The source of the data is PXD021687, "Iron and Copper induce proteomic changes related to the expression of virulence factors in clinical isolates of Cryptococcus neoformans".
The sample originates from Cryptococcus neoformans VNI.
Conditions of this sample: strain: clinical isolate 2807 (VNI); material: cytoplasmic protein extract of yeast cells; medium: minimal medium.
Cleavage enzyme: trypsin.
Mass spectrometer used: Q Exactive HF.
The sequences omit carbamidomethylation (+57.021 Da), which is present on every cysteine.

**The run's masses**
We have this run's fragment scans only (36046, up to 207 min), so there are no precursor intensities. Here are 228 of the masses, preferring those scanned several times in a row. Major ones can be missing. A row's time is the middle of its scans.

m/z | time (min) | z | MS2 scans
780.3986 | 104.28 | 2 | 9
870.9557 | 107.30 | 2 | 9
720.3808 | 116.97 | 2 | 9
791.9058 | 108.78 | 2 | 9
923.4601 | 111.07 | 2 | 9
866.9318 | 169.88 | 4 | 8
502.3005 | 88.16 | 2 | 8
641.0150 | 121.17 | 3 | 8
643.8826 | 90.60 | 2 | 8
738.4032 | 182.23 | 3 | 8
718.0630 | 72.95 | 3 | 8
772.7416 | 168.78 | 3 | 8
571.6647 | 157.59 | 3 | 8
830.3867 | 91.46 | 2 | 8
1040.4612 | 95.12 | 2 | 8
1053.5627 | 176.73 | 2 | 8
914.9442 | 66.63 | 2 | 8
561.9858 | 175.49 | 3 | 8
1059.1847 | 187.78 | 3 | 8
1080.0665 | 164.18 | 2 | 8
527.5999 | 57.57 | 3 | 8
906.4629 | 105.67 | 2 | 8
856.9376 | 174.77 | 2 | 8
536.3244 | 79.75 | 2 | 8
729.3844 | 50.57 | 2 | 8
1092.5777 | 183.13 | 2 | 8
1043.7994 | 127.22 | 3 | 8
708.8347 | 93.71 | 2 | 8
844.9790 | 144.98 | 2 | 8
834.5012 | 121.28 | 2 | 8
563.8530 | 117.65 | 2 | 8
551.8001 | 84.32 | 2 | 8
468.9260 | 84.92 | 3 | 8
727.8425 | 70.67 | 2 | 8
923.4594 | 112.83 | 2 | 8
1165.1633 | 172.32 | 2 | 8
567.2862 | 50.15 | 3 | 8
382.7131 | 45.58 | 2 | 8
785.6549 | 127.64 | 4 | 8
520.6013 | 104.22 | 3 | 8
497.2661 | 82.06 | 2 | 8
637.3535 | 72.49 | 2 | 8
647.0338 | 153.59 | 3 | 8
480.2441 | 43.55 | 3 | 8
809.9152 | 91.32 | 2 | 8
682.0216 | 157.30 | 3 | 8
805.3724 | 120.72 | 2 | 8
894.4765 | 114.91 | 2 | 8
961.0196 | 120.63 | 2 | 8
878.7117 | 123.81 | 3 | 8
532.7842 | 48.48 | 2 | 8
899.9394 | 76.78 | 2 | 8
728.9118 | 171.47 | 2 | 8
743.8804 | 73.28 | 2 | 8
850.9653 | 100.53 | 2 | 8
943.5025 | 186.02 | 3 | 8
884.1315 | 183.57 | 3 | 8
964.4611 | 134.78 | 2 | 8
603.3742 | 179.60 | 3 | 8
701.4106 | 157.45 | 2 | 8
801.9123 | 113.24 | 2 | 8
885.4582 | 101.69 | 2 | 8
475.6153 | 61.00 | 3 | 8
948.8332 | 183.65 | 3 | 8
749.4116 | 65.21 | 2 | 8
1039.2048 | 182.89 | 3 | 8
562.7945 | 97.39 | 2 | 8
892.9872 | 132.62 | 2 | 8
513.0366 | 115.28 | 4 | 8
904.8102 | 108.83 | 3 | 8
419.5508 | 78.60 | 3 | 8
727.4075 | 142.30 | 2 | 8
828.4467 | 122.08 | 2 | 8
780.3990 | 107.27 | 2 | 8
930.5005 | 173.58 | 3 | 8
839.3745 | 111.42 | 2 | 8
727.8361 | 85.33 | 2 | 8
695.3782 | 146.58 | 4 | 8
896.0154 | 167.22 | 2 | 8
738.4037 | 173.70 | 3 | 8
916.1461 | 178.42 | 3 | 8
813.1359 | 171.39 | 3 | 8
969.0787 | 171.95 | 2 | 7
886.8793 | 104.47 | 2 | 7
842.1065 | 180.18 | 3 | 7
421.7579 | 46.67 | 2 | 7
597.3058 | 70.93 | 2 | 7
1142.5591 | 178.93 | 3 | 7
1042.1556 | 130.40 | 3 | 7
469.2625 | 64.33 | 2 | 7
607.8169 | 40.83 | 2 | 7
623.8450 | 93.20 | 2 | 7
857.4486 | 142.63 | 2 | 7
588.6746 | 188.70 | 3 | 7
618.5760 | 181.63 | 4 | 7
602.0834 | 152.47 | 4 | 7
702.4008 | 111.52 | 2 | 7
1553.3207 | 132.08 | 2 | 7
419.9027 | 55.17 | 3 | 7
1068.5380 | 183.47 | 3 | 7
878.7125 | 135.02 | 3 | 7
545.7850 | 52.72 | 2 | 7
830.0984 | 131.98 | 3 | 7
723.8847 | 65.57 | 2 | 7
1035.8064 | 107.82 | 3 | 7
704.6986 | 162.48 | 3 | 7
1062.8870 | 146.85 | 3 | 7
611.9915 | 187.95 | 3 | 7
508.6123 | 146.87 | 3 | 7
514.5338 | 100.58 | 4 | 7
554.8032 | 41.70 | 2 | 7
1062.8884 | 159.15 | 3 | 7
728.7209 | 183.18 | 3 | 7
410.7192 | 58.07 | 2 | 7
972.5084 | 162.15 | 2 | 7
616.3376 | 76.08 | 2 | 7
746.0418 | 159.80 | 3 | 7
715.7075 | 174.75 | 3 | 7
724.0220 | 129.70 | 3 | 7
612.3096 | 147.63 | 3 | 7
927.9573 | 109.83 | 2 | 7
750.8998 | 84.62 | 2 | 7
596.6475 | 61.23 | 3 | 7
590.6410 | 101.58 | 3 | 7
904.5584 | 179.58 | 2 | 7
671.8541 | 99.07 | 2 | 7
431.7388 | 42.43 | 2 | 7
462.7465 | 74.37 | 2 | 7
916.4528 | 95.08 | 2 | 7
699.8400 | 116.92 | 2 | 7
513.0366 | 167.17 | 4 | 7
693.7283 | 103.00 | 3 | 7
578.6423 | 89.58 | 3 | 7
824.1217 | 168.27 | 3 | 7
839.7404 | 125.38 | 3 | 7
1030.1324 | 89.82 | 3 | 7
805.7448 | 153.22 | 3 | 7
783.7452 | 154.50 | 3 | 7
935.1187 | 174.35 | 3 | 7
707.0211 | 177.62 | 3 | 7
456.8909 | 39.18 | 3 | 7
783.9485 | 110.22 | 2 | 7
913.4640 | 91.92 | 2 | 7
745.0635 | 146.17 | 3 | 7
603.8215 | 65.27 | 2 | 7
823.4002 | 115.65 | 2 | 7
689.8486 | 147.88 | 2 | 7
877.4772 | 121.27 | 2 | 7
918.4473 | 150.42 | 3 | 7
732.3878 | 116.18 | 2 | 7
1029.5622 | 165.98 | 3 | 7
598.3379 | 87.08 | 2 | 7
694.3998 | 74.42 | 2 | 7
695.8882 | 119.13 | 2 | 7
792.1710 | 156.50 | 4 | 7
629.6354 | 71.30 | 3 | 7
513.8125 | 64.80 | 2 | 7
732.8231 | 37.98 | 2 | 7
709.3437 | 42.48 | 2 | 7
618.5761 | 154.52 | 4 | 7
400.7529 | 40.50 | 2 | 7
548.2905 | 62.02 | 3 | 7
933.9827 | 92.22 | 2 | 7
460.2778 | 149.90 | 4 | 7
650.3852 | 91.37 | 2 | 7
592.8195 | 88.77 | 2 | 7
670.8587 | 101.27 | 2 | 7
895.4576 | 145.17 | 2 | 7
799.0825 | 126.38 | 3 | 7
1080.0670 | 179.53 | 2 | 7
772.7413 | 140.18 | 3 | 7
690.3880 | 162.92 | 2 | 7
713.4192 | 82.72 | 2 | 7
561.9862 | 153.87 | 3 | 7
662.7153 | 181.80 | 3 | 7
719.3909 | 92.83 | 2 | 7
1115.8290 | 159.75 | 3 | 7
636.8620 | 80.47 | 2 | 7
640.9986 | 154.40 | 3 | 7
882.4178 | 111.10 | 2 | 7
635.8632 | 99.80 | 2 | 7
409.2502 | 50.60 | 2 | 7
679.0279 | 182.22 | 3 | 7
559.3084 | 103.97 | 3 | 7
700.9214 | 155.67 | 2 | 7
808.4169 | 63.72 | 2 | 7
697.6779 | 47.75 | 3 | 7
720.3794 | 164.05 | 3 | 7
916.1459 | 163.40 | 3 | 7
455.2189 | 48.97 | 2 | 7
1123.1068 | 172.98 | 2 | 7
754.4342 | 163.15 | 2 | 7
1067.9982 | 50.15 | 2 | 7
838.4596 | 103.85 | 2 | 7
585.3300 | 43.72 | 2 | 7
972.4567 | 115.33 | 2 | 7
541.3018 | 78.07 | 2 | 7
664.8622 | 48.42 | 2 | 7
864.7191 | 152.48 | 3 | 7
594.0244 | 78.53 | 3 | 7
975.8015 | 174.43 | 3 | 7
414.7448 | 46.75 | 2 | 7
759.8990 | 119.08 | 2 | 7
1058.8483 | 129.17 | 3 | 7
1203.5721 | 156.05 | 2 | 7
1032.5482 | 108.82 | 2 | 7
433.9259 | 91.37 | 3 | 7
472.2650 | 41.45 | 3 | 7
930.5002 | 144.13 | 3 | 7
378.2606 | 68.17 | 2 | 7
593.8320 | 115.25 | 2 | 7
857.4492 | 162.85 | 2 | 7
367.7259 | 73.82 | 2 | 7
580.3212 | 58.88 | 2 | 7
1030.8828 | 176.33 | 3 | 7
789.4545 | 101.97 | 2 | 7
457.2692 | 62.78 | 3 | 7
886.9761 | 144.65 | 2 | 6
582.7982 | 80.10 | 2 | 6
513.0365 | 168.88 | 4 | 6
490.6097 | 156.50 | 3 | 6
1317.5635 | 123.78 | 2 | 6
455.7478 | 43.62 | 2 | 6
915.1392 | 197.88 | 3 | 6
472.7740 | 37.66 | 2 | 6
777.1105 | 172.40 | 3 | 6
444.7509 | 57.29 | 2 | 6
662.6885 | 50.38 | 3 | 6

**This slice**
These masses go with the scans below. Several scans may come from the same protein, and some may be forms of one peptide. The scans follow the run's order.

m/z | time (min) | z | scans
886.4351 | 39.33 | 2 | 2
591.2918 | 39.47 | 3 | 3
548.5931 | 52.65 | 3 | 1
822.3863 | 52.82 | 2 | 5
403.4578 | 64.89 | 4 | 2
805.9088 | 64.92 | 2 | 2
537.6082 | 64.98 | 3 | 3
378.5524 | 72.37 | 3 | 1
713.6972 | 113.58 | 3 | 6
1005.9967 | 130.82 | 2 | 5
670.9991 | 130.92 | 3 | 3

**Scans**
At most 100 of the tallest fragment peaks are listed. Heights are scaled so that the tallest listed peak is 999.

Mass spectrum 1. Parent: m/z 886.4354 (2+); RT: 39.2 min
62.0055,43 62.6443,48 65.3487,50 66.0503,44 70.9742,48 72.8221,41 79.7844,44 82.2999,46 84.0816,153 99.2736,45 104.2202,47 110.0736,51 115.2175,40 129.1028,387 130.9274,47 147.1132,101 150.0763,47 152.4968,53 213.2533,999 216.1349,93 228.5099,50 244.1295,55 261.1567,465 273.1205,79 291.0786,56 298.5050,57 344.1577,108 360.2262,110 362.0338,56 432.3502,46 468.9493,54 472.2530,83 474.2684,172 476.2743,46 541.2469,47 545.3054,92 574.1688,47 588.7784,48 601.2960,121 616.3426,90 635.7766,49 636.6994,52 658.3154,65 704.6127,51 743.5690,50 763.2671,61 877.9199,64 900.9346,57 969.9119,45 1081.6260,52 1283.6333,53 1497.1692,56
Peak identities:
imm(K-NH3) 84.0816
y1-H2O 129.1028
y1 147.1132
b2 216.1349
y2-NH3 244.1295
y2 261.1567
SGQ internal 273.1205
SGQA internal 344.1577
y3 360.2262
b5 472.2530
y4 474.2684
y5 545.3054
b6 601.2960
y6 616.3426
b7 658.3154
precursor-NH3 2+ 877.9199
Sequence: KSGQAEGFSYTAANVNK (prob. 99%)
Source protein: Cytochrome c (CNAG_00716, J9VHI6)

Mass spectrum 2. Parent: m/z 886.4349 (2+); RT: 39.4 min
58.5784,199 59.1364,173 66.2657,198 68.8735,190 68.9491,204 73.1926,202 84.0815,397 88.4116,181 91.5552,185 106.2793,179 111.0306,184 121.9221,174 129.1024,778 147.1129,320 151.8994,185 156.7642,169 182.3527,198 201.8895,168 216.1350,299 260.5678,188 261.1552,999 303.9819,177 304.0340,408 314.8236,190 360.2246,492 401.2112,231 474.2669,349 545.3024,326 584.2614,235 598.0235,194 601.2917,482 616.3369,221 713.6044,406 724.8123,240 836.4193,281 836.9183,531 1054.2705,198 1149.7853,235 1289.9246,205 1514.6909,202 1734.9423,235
Same precursor as scan 1 and at about the same time. Recurring here: that scan's b2, b6, y1, y2, y3, y4, y5 and y6.
Peak identities:
imm(K-NH3) 84.0815
y1-H2O 129.1024
y1 147.1129
b2 216.1350
y2 261.1552
y3 360.2246
b4 401.2112
y4 474.2669
y5 545.3024
b6-NH3 584.2614
b6 601.2917
y6 616.3369
Sequence: KSGQAEGFSYTAANVNK (prob. 99%)
Source protein: Cytochrome c (CNAG_00716, J9VHI6)

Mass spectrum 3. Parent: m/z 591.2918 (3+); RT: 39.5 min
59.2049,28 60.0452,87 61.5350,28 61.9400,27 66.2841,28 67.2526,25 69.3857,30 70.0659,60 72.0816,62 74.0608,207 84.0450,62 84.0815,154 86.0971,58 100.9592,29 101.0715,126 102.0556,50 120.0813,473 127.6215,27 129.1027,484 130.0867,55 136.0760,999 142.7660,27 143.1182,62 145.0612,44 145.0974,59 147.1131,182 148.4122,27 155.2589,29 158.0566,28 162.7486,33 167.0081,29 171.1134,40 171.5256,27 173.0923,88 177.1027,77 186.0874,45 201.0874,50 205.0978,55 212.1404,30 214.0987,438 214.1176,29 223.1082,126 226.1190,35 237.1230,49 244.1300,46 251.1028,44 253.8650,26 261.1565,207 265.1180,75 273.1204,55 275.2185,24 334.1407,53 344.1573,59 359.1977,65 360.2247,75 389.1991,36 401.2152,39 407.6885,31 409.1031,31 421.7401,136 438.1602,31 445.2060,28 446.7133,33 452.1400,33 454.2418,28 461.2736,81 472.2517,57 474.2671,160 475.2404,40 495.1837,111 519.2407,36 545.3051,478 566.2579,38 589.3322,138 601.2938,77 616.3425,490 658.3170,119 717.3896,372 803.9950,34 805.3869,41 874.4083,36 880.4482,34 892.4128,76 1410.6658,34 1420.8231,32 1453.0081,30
The same neutral mass as scan 2, at another charge and at about the same time. Shared peaks include that scan's b4, b6, y1, y2, y3, y4, y5 and y6.
Peak identities:
imm(S) 60.0452
imm(V) 72.0816
y1 2+ 74.0608
imm(E-H2O) 84.0450
imm(K-NH3) 84.0815
imm(Q) 101.0715
imm(E) 102.0556
imm(F) 120.0813
y1-H2O 129.1027
y1-NH3 130.0867
imm(Y) 136.0760
SG internal 145.0612
TA-CO internal 145.0974
y1 147.1131
TA internal 173.0923
GF-CO internal 177.1027
GQ internal 186.0874
AE internal 201.0874
GF internal 205.0978
NV internal 214.1176
SY-CO internal 223.1082
YT-CO internal 237.1230
y2-NH3 244.1300
SY internal 251.1028
y2 261.1565
YT internal 265.1180
SGQ internal 273.1204
EGF internal 334.1407
SGQA internal 344.1573
y7 2+ 359.1977
y3 360.2247
b4 401.2152
b9 2+ 446.7133
b5-H2O 454.2418
b5 472.2517
y4 474.2671
y9-H2O 2+ 475.2404
b10-H2O 2+ 519.2407
y5 545.3051
b6 601.2938
y6 616.3425
b7 658.3170
y7 717.3896
b8 805.3869
b9-H2O 874.4083
y8 880.4482
b9 892.4128
Sequence: KSGQAEGFSYTAANVNK (prob. 99%)
Source protein: Cytochrome c (CNAG_00716, J9VHI6)

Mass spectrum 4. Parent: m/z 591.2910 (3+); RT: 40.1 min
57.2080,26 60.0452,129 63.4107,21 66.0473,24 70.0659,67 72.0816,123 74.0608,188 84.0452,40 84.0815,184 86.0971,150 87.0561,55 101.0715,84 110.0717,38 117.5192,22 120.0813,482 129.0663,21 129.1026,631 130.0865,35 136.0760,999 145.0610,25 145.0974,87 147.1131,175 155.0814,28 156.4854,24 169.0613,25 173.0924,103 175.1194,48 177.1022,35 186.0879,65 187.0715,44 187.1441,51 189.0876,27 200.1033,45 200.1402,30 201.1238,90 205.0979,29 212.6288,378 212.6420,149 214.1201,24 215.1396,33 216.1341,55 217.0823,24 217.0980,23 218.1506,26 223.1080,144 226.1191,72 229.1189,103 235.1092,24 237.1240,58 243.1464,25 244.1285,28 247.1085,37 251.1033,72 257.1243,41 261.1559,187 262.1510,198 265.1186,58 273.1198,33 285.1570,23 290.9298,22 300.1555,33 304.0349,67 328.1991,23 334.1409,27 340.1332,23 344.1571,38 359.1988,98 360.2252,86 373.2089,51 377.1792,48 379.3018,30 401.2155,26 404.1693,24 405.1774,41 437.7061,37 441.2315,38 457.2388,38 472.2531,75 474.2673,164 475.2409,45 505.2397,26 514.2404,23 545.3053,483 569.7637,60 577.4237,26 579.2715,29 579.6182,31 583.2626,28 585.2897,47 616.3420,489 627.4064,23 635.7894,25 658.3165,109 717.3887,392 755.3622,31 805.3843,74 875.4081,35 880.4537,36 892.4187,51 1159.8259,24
The same precursor as scan 3. Shared peaks include scan 3's y2, y3, y4, y5, y6, y7, y7 2+ and y8.
Peak identities:
imm(S) 60.0452
imm(V) 72.0816
y1 2+ 74.0608
imm(E-H2O) 84.0452
imm(K-NH3) 84.0815
imm(N) 87.0561
imm(Q) 101.0715
imm(F) 120.0813
y1-H2O 129.1026
y1-NH3 130.0865
imm(Y) 136.0760
SG internal 145.0610
TA-CO internal 145.0974
y1 147.1131
TA-H2O internal 155.0814
EG-H2O internal 169.0613
TA internal 173.0924
GF-CO internal 177.1022
GQ internal 186.0879
EG internal 187.0715
QA internal 200.1033
GF internal 205.0979
NV internal 214.1201
b2 216.1341
FS-H2O internal 217.0980
SY-CO internal 223.1080
FS internal 235.1092
YT-CO internal 237.1240
y2-H2O 243.1464
y2-NH3 244.1285
YT-H2O internal 247.1085
SY internal 251.1033
GQA internal 257.1243
y2 261.1559
YT internal 265.1186
SGQ internal 273.1198
ANV internal 285.1570
EGF internal 334.1409
SGQA internal 344.1571
y7 2+ 359.1988
y3 360.2252
b4 401.2155
AEGF internal 405.1774
b9-H2O 2+ 437.7061
y4-NH3 457.2388
b5 472.2531
y4 474.2673
y9-H2O 2+ 475.2409
y5 545.3053
b11-H2O 2+ 569.7637
precursor-H2O 3+ 585.2897
y6 616.3420
b7 658.3165
y7 717.3887
b8 805.3843
y8 880.4537
b9 892.4187
Sequence: KSGQAEGFSYTAANVNK (prob. 99%)
Source protein: Cytochrome c (CNAG_00716, J9VHI6)

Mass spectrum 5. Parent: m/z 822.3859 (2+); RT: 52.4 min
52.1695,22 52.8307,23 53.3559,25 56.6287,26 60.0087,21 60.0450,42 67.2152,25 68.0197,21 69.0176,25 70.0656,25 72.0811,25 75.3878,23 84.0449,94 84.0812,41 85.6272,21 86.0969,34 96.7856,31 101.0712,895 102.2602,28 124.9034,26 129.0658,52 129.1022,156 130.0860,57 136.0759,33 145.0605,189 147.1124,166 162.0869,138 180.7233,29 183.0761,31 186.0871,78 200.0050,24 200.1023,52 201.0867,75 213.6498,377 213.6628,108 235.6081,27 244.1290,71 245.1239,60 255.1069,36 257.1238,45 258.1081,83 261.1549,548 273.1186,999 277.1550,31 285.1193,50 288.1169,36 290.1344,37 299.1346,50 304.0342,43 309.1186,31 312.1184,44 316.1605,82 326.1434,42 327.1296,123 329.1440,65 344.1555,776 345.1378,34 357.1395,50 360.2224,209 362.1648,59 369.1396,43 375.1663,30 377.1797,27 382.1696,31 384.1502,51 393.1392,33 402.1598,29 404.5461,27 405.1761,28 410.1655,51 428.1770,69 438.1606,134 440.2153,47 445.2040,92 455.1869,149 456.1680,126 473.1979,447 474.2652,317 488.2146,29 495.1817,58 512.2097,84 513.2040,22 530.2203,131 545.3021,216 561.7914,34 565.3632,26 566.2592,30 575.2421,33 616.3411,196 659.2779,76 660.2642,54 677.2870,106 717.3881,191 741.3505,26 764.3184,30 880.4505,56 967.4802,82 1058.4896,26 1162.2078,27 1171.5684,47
Relative to scan 4, this peptide measures about 128.09 Da lighter. The peaks in common include that scan's y1, y2, y3, y4, y5, y6, y7 and y8. Moved by the same mass: that scan's b4 to 273.1186 (b3 here), b5 to 344.1555 (b4 here), b7 to 530.2203 (b6 here), b8 to 677.2870 (b7 here), b9 to 764.3184 (b8 here).
Peak identities:
a1 60.0450
imm(V) 72.0811
imm(E-H2O) 84.0449
imm(K-NH3) 84.0812
imm(Q) 101.0712
y1-H2O 129.1022
y1-NH3 130.0860
imm(Y) 136.0759
b2 145.0605
y1 147.1124
AE-H2O internal 183.0761
GQ internal 186.0871
QA internal 200.1023
AE internal 201.0867
y2-NH3 244.1290
a3 245.1239
b3-H2O 255.1069
GQA internal 257.1238
AEG internal 258.1081
y2 261.1549
b3 273.1186
a4 316.1605
b4-H2O 326.1434
b4-NH3 327.1296
QAE internal 329.1440
b4 344.1555
y3 360.2224
AEGF internal 405.1761
a5 445.2040
b5-H2O 455.1869
b5-NH3 456.1680
b5 473.1979
y4 474.2652
b6-H2O 512.2097
b6 530.2203
y5 545.3021
y6 616.3411
b7-H2O 659.2779
b7-NH3 660.2642
b7 677.2870
y7 717.3881
y14-H2O 2+ 741.3505
b8 764.3184
y8 880.4505
y9 967.4802
y11 1171.5684
Sequence: SGQAEGFSYTAANVNK (prob. 99%)
Source protein: Cytochrome c (CNAG_00716, J9VHI6)

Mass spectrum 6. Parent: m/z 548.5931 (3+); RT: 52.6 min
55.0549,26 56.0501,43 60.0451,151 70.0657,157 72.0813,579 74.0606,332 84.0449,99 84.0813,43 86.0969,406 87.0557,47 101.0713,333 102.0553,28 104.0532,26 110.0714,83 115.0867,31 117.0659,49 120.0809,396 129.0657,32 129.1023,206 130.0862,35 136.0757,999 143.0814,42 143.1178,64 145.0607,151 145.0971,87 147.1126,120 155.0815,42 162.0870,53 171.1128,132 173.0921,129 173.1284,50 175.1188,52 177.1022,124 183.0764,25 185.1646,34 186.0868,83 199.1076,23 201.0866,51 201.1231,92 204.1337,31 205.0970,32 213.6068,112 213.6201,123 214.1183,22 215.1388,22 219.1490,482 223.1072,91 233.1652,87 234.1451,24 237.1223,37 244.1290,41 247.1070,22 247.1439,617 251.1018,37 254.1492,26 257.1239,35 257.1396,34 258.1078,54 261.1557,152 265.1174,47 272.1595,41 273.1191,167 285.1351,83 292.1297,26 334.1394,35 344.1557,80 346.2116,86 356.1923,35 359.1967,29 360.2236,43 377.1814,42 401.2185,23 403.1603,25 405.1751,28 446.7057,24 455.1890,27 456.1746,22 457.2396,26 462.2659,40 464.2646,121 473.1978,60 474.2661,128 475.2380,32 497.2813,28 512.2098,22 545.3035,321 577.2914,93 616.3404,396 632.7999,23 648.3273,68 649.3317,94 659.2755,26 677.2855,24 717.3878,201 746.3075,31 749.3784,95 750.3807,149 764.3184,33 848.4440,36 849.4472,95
Same neutral mass as scan 5, at another charge and at about the same time. The peaks in common include that scan's b8, y1, y2, y3, y4, y5, y6 and y7.
Peak identities:
a1 60.0451
imm(V) 72.0813
y1 2+ 74.0606
imm(E-H2O) 84.0449
imm(K-NH3) 84.0813
imm(N) 87.0557
imm(Q) 101.0713
imm(E) 102.0553
AA-CO internal 115.0867
a2 117.0659
imm(F) 120.0809
y1-H2O 129.1023
y1-NH3 130.0862
imm(Y) 136.0757
AA internal 143.0814
b2 145.0607
TA-CO internal 145.0971
y1 147.1126
TA-H2O internal 155.0815
TA internal 173.0921
GF-CO internal 177.1022
AE-H2O internal 183.0764
GQ internal 186.0868
AE internal 201.0866
GF internal 205.0970
NV internal 214.1183
SY-CO internal 223.1072
YT-CO internal 237.1223
y2-NH3 244.1290
YT-H2O internal 247.1070
SY internal 251.1018
GQA internal 257.1239
AEG internal 258.1078
y2 261.1557
YT internal 265.1174
b3 273.1191
GFS internal 292.1297
EGF internal 334.1394
b4 344.1557
AANV internal 356.1923
y7 2+ 359.1967
y3 360.2236
AEGF internal 405.1751
b5-H2O 455.1890
b5-NH3 456.1746
y4-NH3 457.2396
b5 473.1978
y4 474.2661
y9-H2O 2+ 475.2380
b6-H2O 512.2098
y5 545.3035
y6 616.3404
b7-H2O 659.2755
b7 677.2855
y7 717.3878
b8-H2O 746.3075
b8 764.3184
Sequence: SGQAEGFSYTAANVNK (prob. 99%)
Source protein: Cytochrome c (CNAG_00716, J9VHI6)
Apparently also in the isolation window: VFVTADSVTR, charge 2, m/z 547.79; its peaks: y1 175.1188, b2 247.1439, b3 346.2116, y4 462.2659, y5 577.2914, y6 648.3273, y7 749.3784, y8 848.4440

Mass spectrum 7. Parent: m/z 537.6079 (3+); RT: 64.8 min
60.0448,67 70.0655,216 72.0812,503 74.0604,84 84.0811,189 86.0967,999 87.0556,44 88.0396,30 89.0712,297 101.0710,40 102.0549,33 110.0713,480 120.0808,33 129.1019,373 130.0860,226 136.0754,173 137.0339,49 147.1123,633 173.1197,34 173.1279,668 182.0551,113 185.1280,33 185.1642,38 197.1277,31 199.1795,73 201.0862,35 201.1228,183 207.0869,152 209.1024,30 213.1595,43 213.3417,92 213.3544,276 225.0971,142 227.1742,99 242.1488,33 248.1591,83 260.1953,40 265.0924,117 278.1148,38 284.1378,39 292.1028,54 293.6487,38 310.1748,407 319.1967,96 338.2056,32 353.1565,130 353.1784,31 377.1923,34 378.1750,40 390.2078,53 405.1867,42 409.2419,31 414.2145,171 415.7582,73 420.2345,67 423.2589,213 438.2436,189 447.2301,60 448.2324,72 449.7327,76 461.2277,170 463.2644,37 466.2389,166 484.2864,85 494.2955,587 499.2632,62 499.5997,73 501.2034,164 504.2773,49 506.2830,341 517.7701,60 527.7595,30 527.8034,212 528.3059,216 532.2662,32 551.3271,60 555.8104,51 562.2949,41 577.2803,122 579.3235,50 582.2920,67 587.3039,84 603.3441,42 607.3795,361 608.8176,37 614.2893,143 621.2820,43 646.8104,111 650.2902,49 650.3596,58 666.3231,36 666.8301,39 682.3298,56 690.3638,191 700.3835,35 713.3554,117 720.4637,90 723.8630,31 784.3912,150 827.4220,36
Peak identities:
imm(V) 72.0812
y1 2+ 74.0604
imm(K-NH3) 84.0811
imm(L/I) 86.0967
imm(N) 87.0556
a1 88.0396
imm(E) 102.0549
imm(H) 110.0713
y1-H2O 129.1019
y1-NH3 130.0860
y1 147.1123
y2 248.1591
y3 319.1967
y7 2+ 414.2145
y12 3+ 447.2301
y8 2+ 449.7327
b8 2+ 461.2277
y9 2+ 499.2632
b4 501.2034
b9 2+ 517.7701
y10 2+ 555.8104
y5 577.2803
b10 2+ 582.2920
b5 614.2893
b11 2+ 646.8104
b12 2+ 682.3298
y6 690.3638
b6 713.3554
b7 784.3912
y7 827.4220
Sequence: DRNDLVAHLEEATK (prob. 99%)
Source protein: Cytochrome c (CNAG_00716, J9VHI6)

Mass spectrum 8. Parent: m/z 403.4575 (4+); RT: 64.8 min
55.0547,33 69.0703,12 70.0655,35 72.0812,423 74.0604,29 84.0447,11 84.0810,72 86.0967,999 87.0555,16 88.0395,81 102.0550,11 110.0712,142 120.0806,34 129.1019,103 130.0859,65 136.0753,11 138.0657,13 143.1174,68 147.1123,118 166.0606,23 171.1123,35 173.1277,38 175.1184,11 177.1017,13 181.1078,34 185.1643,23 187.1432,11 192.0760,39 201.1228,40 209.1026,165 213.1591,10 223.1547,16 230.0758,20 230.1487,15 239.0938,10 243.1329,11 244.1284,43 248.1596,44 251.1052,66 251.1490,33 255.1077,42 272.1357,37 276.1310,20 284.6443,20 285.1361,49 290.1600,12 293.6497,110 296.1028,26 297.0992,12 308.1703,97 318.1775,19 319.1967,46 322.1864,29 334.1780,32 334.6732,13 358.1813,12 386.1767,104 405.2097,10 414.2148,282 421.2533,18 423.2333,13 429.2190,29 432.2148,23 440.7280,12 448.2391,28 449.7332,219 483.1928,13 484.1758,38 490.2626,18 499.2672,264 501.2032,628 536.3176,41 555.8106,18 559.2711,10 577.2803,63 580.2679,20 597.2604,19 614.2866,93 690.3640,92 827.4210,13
The same neutral mass as scan 7, at another charge and at about the same time. The peaks in common include scan 7's y3, y5, y6, y7, y7 2+, y8 2+, y9 2+ and y10 2+.
Peak identities:
imm(V) 72.0812
y1 2+ 74.0604
imm(E-H2O) 84.0447
imm(K-NH3) 84.0810
imm(L/I) 86.0967
imm(N) 87.0555
a1 88.0395
imm(E) 102.0550
imm(H) 110.0712
y1-H2O 129.1019
y1-NH3 130.0859
VA-CO internal 143.1174
y1 147.1123
VA internal 171.1123
AH-CO internal 181.1078
LV-CO internal 185.1643
AH internal 209.1026
LV internal 213.1591
HL-CO internal 223.1547
ND internal 230.0758
y2-H2O 230.1487
LE internal 243.1329
y2 248.1596
b4 2+ 251.1052
HL internal 251.1490
b2-NH3 255.1077
b2 272.1357
VAH internal 308.1703
y3 319.1967
AHL internal 322.1864
a3 358.1813
b3 386.1767
y7-H2O 2+ 405.2097
y7 2+ 414.2148
LVAH internal 421.2533
y8-H2O 2+ 440.7280
y4 448.2391
y8 2+ 449.7332
b4-H2O 483.1928
b4-NH3 484.1758
y9-H2O 2+ 490.2626
y9 2+ 499.2672
b4 501.2032
y10 2+ 555.8106
y5-H2O 559.2711
y5 577.2803
b5-NH3 597.2604
b5 614.2866
y6 690.3640
y7 827.4210
Sequence: DRNDLVAHLEEATK (prob. 99%)
Source protein: Cytochrome c (CNAG_00716, J9VHI6)

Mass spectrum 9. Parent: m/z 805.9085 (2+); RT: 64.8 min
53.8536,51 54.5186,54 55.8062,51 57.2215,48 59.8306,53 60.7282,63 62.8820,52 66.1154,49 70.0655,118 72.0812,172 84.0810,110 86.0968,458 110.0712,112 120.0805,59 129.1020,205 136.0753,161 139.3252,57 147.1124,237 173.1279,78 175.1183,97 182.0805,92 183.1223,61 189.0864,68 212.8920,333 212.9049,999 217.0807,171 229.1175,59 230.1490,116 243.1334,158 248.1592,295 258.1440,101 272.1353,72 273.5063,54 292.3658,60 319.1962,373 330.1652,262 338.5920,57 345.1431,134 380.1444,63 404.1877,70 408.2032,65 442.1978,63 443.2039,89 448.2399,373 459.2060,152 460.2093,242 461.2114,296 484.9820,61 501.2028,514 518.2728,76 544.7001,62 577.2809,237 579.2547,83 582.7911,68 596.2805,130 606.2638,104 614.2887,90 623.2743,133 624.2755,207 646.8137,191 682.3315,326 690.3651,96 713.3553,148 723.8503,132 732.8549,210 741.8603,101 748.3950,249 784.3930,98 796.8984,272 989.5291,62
Same neutral mass as scan 7, at another charge and at about the same time. Recurring here: scan 7's b7, b11 2+, b12 2+, y1, y2, y3, y5 and y6.
Peak identities:
imm(V) 72.0812
imm(K-NH3) 84.0810
imm(L/I) 86.0968
imm(H) 110.0712
y1-H2O 129.1020
y1 147.1124
DL internal 229.1175
y2-H2O 230.1490
LE internal 243.1334
y2 248.1592
b2 272.1353
y3 319.1962
y4 448.2399
b4 501.2028
y5 577.2809
b5-H2O 596.2805
b5 614.2887
b11 2+ 646.8137
b12 2+ 682.3315
y6 690.3651
b6 713.3553
b13-H2O 2+ 723.8503
b13 2+ 732.8549
y13 2+ 748.3950
b7 784.3930
precursor-H2O 2+ 796.8984
Sequence: DRNDLVAHLEEATK (prob. 99%)
Source protein: Cytochrome c (CNAG_00716, J9VHI6)

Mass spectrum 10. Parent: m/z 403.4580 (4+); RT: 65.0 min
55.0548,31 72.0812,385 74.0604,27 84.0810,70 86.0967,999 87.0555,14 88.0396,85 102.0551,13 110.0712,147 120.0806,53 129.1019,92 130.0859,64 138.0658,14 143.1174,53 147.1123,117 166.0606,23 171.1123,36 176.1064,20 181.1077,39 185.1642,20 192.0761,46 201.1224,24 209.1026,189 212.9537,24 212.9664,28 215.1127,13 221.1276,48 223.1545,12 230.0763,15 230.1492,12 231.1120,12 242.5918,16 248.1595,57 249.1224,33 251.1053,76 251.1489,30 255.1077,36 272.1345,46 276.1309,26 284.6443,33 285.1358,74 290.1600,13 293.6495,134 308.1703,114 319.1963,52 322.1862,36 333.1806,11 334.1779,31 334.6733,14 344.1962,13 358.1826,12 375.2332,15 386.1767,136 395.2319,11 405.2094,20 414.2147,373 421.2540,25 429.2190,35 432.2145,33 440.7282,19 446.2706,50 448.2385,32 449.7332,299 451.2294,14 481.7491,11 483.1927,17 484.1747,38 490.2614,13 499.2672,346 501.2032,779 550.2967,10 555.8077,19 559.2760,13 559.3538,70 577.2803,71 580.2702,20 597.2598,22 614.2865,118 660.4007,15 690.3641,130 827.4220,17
The same neutral mass as scan 9, in a different charge state and at about the same time. The peaks in common include that scan's b4, b5, y1, y2, y3, y4, y5 and y6.
Peak identities:
imm(V) 72.0812
y1 2+ 74.0604
imm(K-NH3) 84.0810
imm(L/I) 86.0967
imm(N) 87.0555
a1 88.0396
imm(E) 102.0551
imm(H) 110.0712
y1-H2O 129.1019
y1-NH3 130.0859
VA-CO internal 143.1174
y1 147.1123
VA internal 171.1123
AH-CO internal 181.1077
AH internal 209.1026
HL-CO internal 223.1545
ND internal 230.0763
y2-H2O 230.1492
b4-NH3 2+ 242.5918
y2 248.1595
b4 2+ 251.1053
HL internal 251.1489
b2-NH3 255.1077
b2 272.1345
VAH internal 308.1703
y3 319.1963
AHL internal 322.1862
y9 3+ 333.1806
a3 358.1826
b3 386.1767
y7-H2O 2+ 405.2094
y7 2+ 414.2147
LVAH internal 421.2540
y8-H2O 2+ 440.7282
y4 448.2385
y8 2+ 449.7332
AHLE internal 451.2294
b4-H2O 483.1927
b4-NH3 484.1747
y9-H2O 2+ 490.2614
y9 2+ 499.2672
b4 501.2032
y10 2+ 555.8077
y5 577.2803
b5-NH3 597.2598
b5 614.2865
y6 690.3641
y7 827.4220
Sequence: DRNDLVAHLEEATK (prob. 99%)
Source protein: Cytochrome c (CNAG_00716, J9VHI6)
Apparently also in the isolation window: FTIALSR, charge 2, m/z 404.24; its peaks: b2 249.1224, y3 375.2332, y4 446.2706, y5 559.3538, y6 660.4007

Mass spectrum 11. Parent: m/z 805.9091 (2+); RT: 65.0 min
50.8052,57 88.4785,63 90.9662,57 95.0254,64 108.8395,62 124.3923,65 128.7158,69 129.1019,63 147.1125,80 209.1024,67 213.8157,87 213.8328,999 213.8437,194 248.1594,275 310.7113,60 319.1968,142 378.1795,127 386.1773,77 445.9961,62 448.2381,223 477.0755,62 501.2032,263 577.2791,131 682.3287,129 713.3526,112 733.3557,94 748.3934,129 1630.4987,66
The same neutral mass as scan 10, at another charge and at about the same time. The peaks in common include scan 10's b3, b4, y1, y2, y3, y4 and y5.
Peak identities:
y1-H2O 129.1019
y1 147.1125
AH internal 209.1024
y2 248.1594
y3 319.1968
b3 386.1773
y4 448.2381
b4 501.2032
y5 577.2791
b12 2+ 682.3287
b6 713.3526
y13 2+ 748.3934
Sequence: DRNDLVAHLEEATK (prob. 99%)
Source protein: Cytochrome c (CNAG_00716, J9VHI6)

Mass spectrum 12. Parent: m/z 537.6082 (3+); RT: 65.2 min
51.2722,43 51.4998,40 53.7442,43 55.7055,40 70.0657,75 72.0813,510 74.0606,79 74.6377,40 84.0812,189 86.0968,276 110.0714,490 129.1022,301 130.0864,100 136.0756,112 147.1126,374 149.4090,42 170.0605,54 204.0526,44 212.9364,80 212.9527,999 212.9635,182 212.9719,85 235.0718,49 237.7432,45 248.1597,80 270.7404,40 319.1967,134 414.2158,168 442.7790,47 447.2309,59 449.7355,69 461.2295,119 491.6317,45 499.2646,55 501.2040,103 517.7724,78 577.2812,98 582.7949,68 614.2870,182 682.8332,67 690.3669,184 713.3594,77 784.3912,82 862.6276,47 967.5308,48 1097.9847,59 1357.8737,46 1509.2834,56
Same neutral mass as scan 10, in a different charge state and at about the same time. Recurring here: that scan's y1 2+, y2, y3, y5, y6, y7 2+, y8 2+ and y9 2+.
Peak identities:
imm(V) 72.0813
y1 2+ 74.0606
imm(K-NH3) 84.0812
imm(L/I) 86.0968
imm(H) 110.0714
y1-H2O 129.1022
y1-NH3 130.0864
y1 147.1126
y2 248.1597
y3 319.1967
y7 2+ 414.2158
y12 3+ 447.2309
y8 2+ 449.7355
b8 2+ 461.2295
y9 2+ 499.2646
b4 501.2040
b9 2+ 517.7724
y5 577.2812
b5 614.2870
y6 690.3669
b6 713.3594
b7 784.3912
Sequence: DRNDLVAHLEEATK (prob. 99%)
Source protein: Cytochrome c (CNAG_00716, J9VHI6)

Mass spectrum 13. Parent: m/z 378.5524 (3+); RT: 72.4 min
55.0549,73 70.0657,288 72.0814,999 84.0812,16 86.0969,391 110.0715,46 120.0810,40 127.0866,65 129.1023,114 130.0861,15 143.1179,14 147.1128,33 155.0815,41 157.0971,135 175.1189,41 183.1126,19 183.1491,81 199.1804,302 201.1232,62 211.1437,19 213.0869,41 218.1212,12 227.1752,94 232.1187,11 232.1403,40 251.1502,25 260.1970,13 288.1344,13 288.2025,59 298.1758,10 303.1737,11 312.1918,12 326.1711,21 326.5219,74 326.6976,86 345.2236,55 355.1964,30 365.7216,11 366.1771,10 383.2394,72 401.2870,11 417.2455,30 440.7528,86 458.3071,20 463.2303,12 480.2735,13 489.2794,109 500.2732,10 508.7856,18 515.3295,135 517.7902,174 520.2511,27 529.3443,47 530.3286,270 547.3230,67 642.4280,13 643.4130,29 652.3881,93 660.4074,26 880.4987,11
Peak identities:
imm(P) 70.0657
imm(V) 72.0814
imm(L/I) 86.0969
imm(H) 110.0715
GP-CO internal 127.0866
a2 129.1023
GP internal 155.0815
b2 157.0971
y1 175.1189
LI-CO internal 199.1804
PN[+0.9840] internal 213.0869
LI internal 227.1752
y2 232.1403
LH internal 251.1502
PN[+0.9840]L internal 326.1711
y9 3+ 326.5219
y6 2+ 326.6976
y3 345.2236
N[+0.9840]LH internal 366.1771
y7 2+ 383.2394
y8 2+ 440.7528
y4 458.3071
PN[+0.9840]LH internal 463.2303
b10 2+ 480.2735
y9 2+ 489.2794
y5 515.3295
y10 2+ 517.7902
PN[+0.9840]LHG internal 520.2511
y6 652.3881
y8 880.4987
Sequence: VGPN[+0.9840]LHGLIGR (prob. 99%)
Source protein: Cytochrome c (CNAG_00716, J9VHI6)

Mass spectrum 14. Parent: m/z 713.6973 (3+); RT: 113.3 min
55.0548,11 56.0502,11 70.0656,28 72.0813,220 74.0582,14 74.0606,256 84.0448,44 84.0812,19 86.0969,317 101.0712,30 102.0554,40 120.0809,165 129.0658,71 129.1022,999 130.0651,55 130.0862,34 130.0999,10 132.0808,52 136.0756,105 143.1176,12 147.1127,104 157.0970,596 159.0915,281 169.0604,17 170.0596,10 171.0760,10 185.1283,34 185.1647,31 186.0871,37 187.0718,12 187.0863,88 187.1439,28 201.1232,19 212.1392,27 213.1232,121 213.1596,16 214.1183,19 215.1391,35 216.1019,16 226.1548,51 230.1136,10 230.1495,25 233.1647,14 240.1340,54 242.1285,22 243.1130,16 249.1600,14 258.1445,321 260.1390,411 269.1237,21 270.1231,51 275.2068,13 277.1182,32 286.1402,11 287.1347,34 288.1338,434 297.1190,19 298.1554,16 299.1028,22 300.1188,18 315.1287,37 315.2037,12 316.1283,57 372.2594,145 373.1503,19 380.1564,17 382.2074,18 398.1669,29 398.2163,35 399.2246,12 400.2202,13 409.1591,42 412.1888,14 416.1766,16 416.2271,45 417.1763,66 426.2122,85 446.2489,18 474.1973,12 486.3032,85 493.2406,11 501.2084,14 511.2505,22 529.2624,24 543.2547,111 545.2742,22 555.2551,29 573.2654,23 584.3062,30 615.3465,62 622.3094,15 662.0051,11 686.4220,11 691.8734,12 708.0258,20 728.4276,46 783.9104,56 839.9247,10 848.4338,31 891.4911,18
Peak identities:
imm(P) 70.0656
imm(V) 72.0813
y1 2+ 74.0606
imm(E-H2O) 84.0448
imm(K-NH3) 84.0812
imm(L/I) 86.0969
imm(Q) 101.0712
imm(E) 102.0554
imm(F) 120.0809
a2 129.1022
y1-NH3 130.0862
imm(Y) 136.0756
y1 147.1127
b2 157.0970
imm(W) 159.0915
EG-H2O internal 169.0604
GQ internal 186.0871
EG internal 187.0718
TL-CO internal 187.1439
VT internal 201.1232
TL internal 215.1391
PK internal 226.1548
QT internal 230.1136
a3 230.1495
b3-H2O 240.1340
b3 258.1445
TW-CO internal 260.1390
GQT-H2O internal 269.1237
TW-H2O internal 270.1231
y2 275.2068
FE internal 277.1182
GQT internal 287.1347
TW internal 288.1338
EGQ-H2O internal 297.1190
EGQ internal 315.1287
WE internal 316.1283
y3 372.2594
WEG internal 373.1503
GQTL internal 400.2202
EGQT internal 416.1766
TWE internal 417.1763
b4-H2O 426.2122
y7 2+ 446.2489
TWEG internal 474.1973
y4 486.3032
WEGQ internal 501.2084
a5 545.2742
b5-H2O 555.2551
b5 573.2654
y9 2+ 584.3062
y5 615.3465
precursor-NH3 3+ 708.0258
y6 728.4276
y13 2+ 783.9104
y14-NH3 2+ 839.9247
y14 2+ 848.4338
y7 891.4911
Sequence: GVTWEGQTLFEYLENPKK (prob. 99%)
Source protein: Cytochrome c (CNAG_00716, J9VHI6)

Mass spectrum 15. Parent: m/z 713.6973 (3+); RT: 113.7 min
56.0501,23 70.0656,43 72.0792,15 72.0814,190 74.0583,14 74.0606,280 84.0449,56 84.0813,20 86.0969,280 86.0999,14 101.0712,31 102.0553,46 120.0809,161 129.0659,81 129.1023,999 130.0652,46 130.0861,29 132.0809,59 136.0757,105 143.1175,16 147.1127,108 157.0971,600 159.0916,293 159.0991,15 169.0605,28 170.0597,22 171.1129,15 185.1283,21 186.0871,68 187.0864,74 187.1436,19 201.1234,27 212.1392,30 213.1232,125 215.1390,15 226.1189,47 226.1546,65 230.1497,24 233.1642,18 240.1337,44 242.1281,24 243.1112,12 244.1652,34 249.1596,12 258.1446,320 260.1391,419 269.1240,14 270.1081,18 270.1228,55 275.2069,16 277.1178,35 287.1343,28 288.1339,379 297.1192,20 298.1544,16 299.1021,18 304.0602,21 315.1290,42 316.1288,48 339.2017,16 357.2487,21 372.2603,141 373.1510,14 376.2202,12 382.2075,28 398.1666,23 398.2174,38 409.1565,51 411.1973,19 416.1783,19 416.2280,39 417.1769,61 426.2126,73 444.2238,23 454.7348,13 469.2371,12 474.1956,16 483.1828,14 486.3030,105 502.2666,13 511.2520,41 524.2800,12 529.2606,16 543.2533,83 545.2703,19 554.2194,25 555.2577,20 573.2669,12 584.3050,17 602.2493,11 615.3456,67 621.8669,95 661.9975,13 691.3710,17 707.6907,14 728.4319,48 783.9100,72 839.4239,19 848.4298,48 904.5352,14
Same precursor as scan 14 and at about the same time. Shared peaks include scan 14's y2, y3, y4, y5, y6, y9 2+, y13 2+ and y14 2+.
Peak identities:
imm(P) 70.0656
imm(V) 72.0814
y1 2+ 74.0606
imm(E-H2O) 84.0449
imm(K-NH3) 84.0813
imm(L/I) 86.0969
imm(Q) 101.0712
imm(E) 102.0553
imm(F) 120.0809
a2 129.1023
y1-NH3 130.0861
imm(Y) 136.0757
y1 147.1127
b2 157.0971
imm(W) 159.0916
GQ internal 186.0871
TL-CO internal 187.1436
VT internal 201.1234
TL internal 215.1390
PK internal 226.1546
a3 230.1497
b3-H2O 240.1337
b3 258.1446
TW-CO internal 260.1391
GQT-H2O internal 269.1240
TW-H2O internal 270.1228
y2 275.2069
FE internal 277.1178
GQT internal 287.1343
TW internal 288.1339
EGQ-H2O internal 297.1192
EGQ internal 315.1290
WE internal 316.1288
y3 372.2603
WEG internal 373.1510
EGQT internal 416.1783
a4 416.2280
TWE internal 417.1769
b4-H2O 426.2126
b4 444.2238
ENPK internal 469.2371
TWEG internal 474.1956
y4 486.3030
a5 545.2703
b5-H2O 555.2577
b5 573.2669
y9 2+ 584.3050
y5 615.3456
y11 2+ 691.3710
precursor-H2O 3+ 707.6907
y6 728.4319
y13 2+ 783.9100
y14-H2O 2+ 839.4239
y14 2+ 848.4298
Sequence: GVTWEGQTLFEYLENPKK (prob. 99%)
Source protein: Cytochrome c (CNAG_00716, J9VHI6)

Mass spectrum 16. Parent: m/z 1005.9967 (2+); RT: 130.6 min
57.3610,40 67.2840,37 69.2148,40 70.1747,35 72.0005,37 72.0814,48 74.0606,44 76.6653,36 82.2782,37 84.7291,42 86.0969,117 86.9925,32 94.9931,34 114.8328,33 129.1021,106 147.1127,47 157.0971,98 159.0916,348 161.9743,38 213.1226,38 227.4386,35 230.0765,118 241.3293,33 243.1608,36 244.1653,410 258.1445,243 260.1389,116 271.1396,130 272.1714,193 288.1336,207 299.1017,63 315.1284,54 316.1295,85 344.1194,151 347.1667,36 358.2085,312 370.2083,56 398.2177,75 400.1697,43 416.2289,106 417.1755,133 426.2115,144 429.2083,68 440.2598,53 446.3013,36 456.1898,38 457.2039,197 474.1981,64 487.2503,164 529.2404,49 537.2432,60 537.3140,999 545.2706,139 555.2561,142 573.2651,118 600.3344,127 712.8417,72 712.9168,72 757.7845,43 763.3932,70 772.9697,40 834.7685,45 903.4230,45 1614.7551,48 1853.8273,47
Against scan 14, this peptide measures about 128.09 Da lighter. The peaks in common include that scan's b2, b3, b5 and y1. Moved by the same mass: scan 14's y3 to 244.1653 (y2 here), y4 to 358.2085 (y3 here), y5 to 487.2503 (y4 here), y6 to 600.3344 (y5 here), y7 to 763.3932 (y6 here).
Peak identities:
imm(V) 72.0814
imm(T) 74.0606
imm(L/I) 86.0969
a2 129.1021
y1 147.1127
b2 157.0971
imm(W) 159.0916
y2 244.1653
b3 258.1445
EGQ internal 315.1284
y3 358.2085
TWE internal 417.1755
b4-H2O 426.2115
TWEG internal 474.1981
y4 487.2503
a5 545.2706
b5-H2O 555.2561
b5 573.2651
y5 600.3344
y6 763.3932
Sequence: GVTWEGQTLFEYLENPK (prob. 99%)
Source protein: Cytochrome c (CNAG_00716, J9VHI6)

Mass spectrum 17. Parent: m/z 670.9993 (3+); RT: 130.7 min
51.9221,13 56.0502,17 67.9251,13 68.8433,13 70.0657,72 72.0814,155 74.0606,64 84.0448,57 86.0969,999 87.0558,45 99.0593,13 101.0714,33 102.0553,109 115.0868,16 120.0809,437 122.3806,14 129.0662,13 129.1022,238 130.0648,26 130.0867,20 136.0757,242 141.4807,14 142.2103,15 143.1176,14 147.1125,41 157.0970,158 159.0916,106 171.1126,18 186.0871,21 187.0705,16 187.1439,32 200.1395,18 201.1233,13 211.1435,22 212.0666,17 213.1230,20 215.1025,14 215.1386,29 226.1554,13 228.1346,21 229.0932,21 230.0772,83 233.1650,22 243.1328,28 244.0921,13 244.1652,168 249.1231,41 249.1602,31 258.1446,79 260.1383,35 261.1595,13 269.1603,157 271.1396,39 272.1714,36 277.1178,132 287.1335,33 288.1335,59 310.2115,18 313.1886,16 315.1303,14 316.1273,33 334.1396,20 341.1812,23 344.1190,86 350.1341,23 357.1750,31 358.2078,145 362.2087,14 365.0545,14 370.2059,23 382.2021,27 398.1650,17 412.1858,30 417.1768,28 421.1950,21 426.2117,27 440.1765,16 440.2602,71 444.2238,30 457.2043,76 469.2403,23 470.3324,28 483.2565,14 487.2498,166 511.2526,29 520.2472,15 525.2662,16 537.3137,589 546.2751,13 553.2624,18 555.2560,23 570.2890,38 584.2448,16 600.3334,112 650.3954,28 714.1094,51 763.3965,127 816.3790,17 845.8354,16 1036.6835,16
The same neutral mass as scan 16, in a different charge state and at about the same time. The peaks in common include scan 16's b2, b3, y1, y2, y3, y4, y5 and y6.
Peak identities:
imm(P) 70.0657
imm(V) 72.0814
y1 2+ 74.0606
imm(E-H2O) 84.0448
imm(L/I) 86.0969
imm(N) 87.0558
imm(Q) 101.0714
imm(E) 102.0553
imm(F) 120.0809
a2 129.1022
y1-NH3 130.0867
imm(Y) 136.0757
y1 147.1125
b2 157.0970
imm(W) 159.0916
GQ internal 186.0871
EG internal 187.0705
TL-CO internal 187.1439
VT internal 201.1233
TL internal 215.1386
y2-H2O 226.1554
LF-CO internal 233.1650
LE internal 243.1328
EN internal 244.0921
y2 244.1652
FE-CO internal 249.1231
b3 258.1446
TW-CO internal 260.1383
LF internal 261.1595
FE internal 277.1178
GQT internal 287.1335
TW internal 288.1335
EGQ internal 315.1303
WE internal 316.1273
y3-NH3 341.1812
LEN internal 357.1750
y3 358.2078
TLF internal 362.2087
y6 2+ 382.2021
TWE internal 417.1768
b4-H2O 426.2117
b4 444.2238
y4-H2O 469.2403
y4 487.2498
y8-H2O 2+ 511.2526
LFEY internal 553.2624
b5-H2O 555.2560
y5 600.3334
y6 763.3965
Sequence: GVTWEGQTLFEYLENPK (prob. 99%)
Source protein: Cytochrome c (CNAG_00716, J9VHI6)

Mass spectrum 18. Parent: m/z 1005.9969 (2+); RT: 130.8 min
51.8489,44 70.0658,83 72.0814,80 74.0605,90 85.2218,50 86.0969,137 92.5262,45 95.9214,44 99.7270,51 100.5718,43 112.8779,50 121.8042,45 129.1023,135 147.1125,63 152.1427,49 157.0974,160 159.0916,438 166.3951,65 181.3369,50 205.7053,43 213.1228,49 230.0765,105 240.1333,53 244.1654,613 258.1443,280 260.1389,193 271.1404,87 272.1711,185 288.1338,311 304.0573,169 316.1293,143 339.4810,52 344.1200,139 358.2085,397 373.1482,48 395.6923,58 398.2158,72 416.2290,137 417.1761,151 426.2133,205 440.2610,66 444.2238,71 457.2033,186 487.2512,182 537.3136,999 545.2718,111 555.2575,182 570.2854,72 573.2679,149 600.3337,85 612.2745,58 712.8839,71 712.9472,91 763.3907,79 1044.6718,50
Same precursor as scan 16 and at about the same time. Shared peaks include scan 16's b3, b5, y1, y2, y3, y4, y5 and y6.
Peak identities:
imm(P) 70.0658
imm(V) 72.0814
imm(T) 74.0605
imm(L/I) 86.0969
a2 129.1023
y1 147.1125
b2 157.0974
imm(W) 159.0916
b3-H2O 240.1333
y2 244.1654
b3 258.1443
TW-CO internal 260.1389
TW internal 288.1338
WE internal 316.1293
y3 358.2085
WEG internal 373.1482
a4 416.2290
TWE internal 417.1761
b4-H2O 426.2133
b4 444.2238
y4 487.2512
a5 545.2718
b5-H2O 555.2575
b5 573.2679
y5 600.3337
b6-H2O 612.2745
y6 763.3907
Sequence: GVTWEGQTLFEYLENPK (prob. 99%)
Source protein: Cytochrome c (CNAG_00716, J9VHI6)

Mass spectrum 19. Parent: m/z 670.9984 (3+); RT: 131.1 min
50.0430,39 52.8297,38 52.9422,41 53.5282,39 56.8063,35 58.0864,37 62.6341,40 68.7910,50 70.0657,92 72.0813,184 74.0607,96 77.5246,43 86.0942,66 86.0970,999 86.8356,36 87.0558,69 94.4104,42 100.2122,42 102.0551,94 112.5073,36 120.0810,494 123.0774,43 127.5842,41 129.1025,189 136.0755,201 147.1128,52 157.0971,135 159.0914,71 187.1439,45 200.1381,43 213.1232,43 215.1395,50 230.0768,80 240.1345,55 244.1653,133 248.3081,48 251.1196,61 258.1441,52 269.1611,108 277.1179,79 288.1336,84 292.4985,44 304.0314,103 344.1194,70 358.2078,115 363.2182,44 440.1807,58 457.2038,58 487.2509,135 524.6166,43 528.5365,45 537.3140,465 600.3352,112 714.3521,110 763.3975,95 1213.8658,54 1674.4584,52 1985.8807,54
Same precursor as scan 17 and at about the same time. The peaks in common include that scan's b3, y1, y1 2+, y2, y3, y4, y5 and y6.
Peak identities:
imm(P) 70.0657
imm(V) 72.0813
y1 2+ 74.0607
imm(L/I) 86.0970
imm(N) 87.0558
imm(E) 102.0551
imm(F) 120.0810
a2 129.1025
imm(Y) 136.0755
y1 147.1128
b2 157.0971
imm(W) 159.0914
TL-CO internal 187.1439
TL internal 215.1395
b3-H2O 240.1345
y2 244.1653
b3 258.1441
FE internal 277.1179
TW internal 288.1336
y3 358.2078
FEY internal 440.1807
y4 487.2509
y5 600.3352
y6 763.3975
Sequence: GVTWEGQTLFEYLENPK (prob. 99%)
Source protein: Cytochrome c (CNAG_00716, J9VHI6)

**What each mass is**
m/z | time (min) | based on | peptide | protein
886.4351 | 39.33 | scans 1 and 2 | KSGQAEGFSYTAANVNK | Cytochrome c (J9VHI6)
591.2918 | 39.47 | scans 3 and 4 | KSGQAEGFSYTAANVNK | Cytochrome c (J9VHI6)
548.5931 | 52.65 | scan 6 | SGQAEGFSYTAANVNK | Cytochrome c (J9VHI6)
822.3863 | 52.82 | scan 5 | SGQAEGFSYTAANVNK | Cytochrome c (J9VHI6)
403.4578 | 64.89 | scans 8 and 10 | DRNDLVAHLEEATK | Cytochrome c (J9VHI6)
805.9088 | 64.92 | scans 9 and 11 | DRNDLVAHLEEATK | Cytochrome c (J9VHI6)
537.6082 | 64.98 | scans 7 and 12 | DRNDLVAHLEEATK | Cytochrome c (J9VHI6)
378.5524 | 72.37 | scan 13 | VGPN[+0.9840]LHGLIGR | Cytochrome c (J9VHI6)
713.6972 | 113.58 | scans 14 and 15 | GVTWEGQTLFEYLENPKK | Cytochrome c (J9VHI6)
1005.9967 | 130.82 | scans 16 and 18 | GVTWEGQTLFEYLENPK | Cytochrome c (J9VHI6)
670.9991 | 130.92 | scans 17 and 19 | GVTWEGQTLFEYLENPK | Cytochrome c (J9VHI6)

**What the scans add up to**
- Scans 1, 2, 3, 4, 5, 6, 7, 8, 9, 10, 11, 12, 13, 14, 15, 16, 17, 18 and 19: 6 peptides of Cytochrome c (CNAG_00716, J9VHI6). These scans cover residues 36-81 and 98-111 of its 111 residues.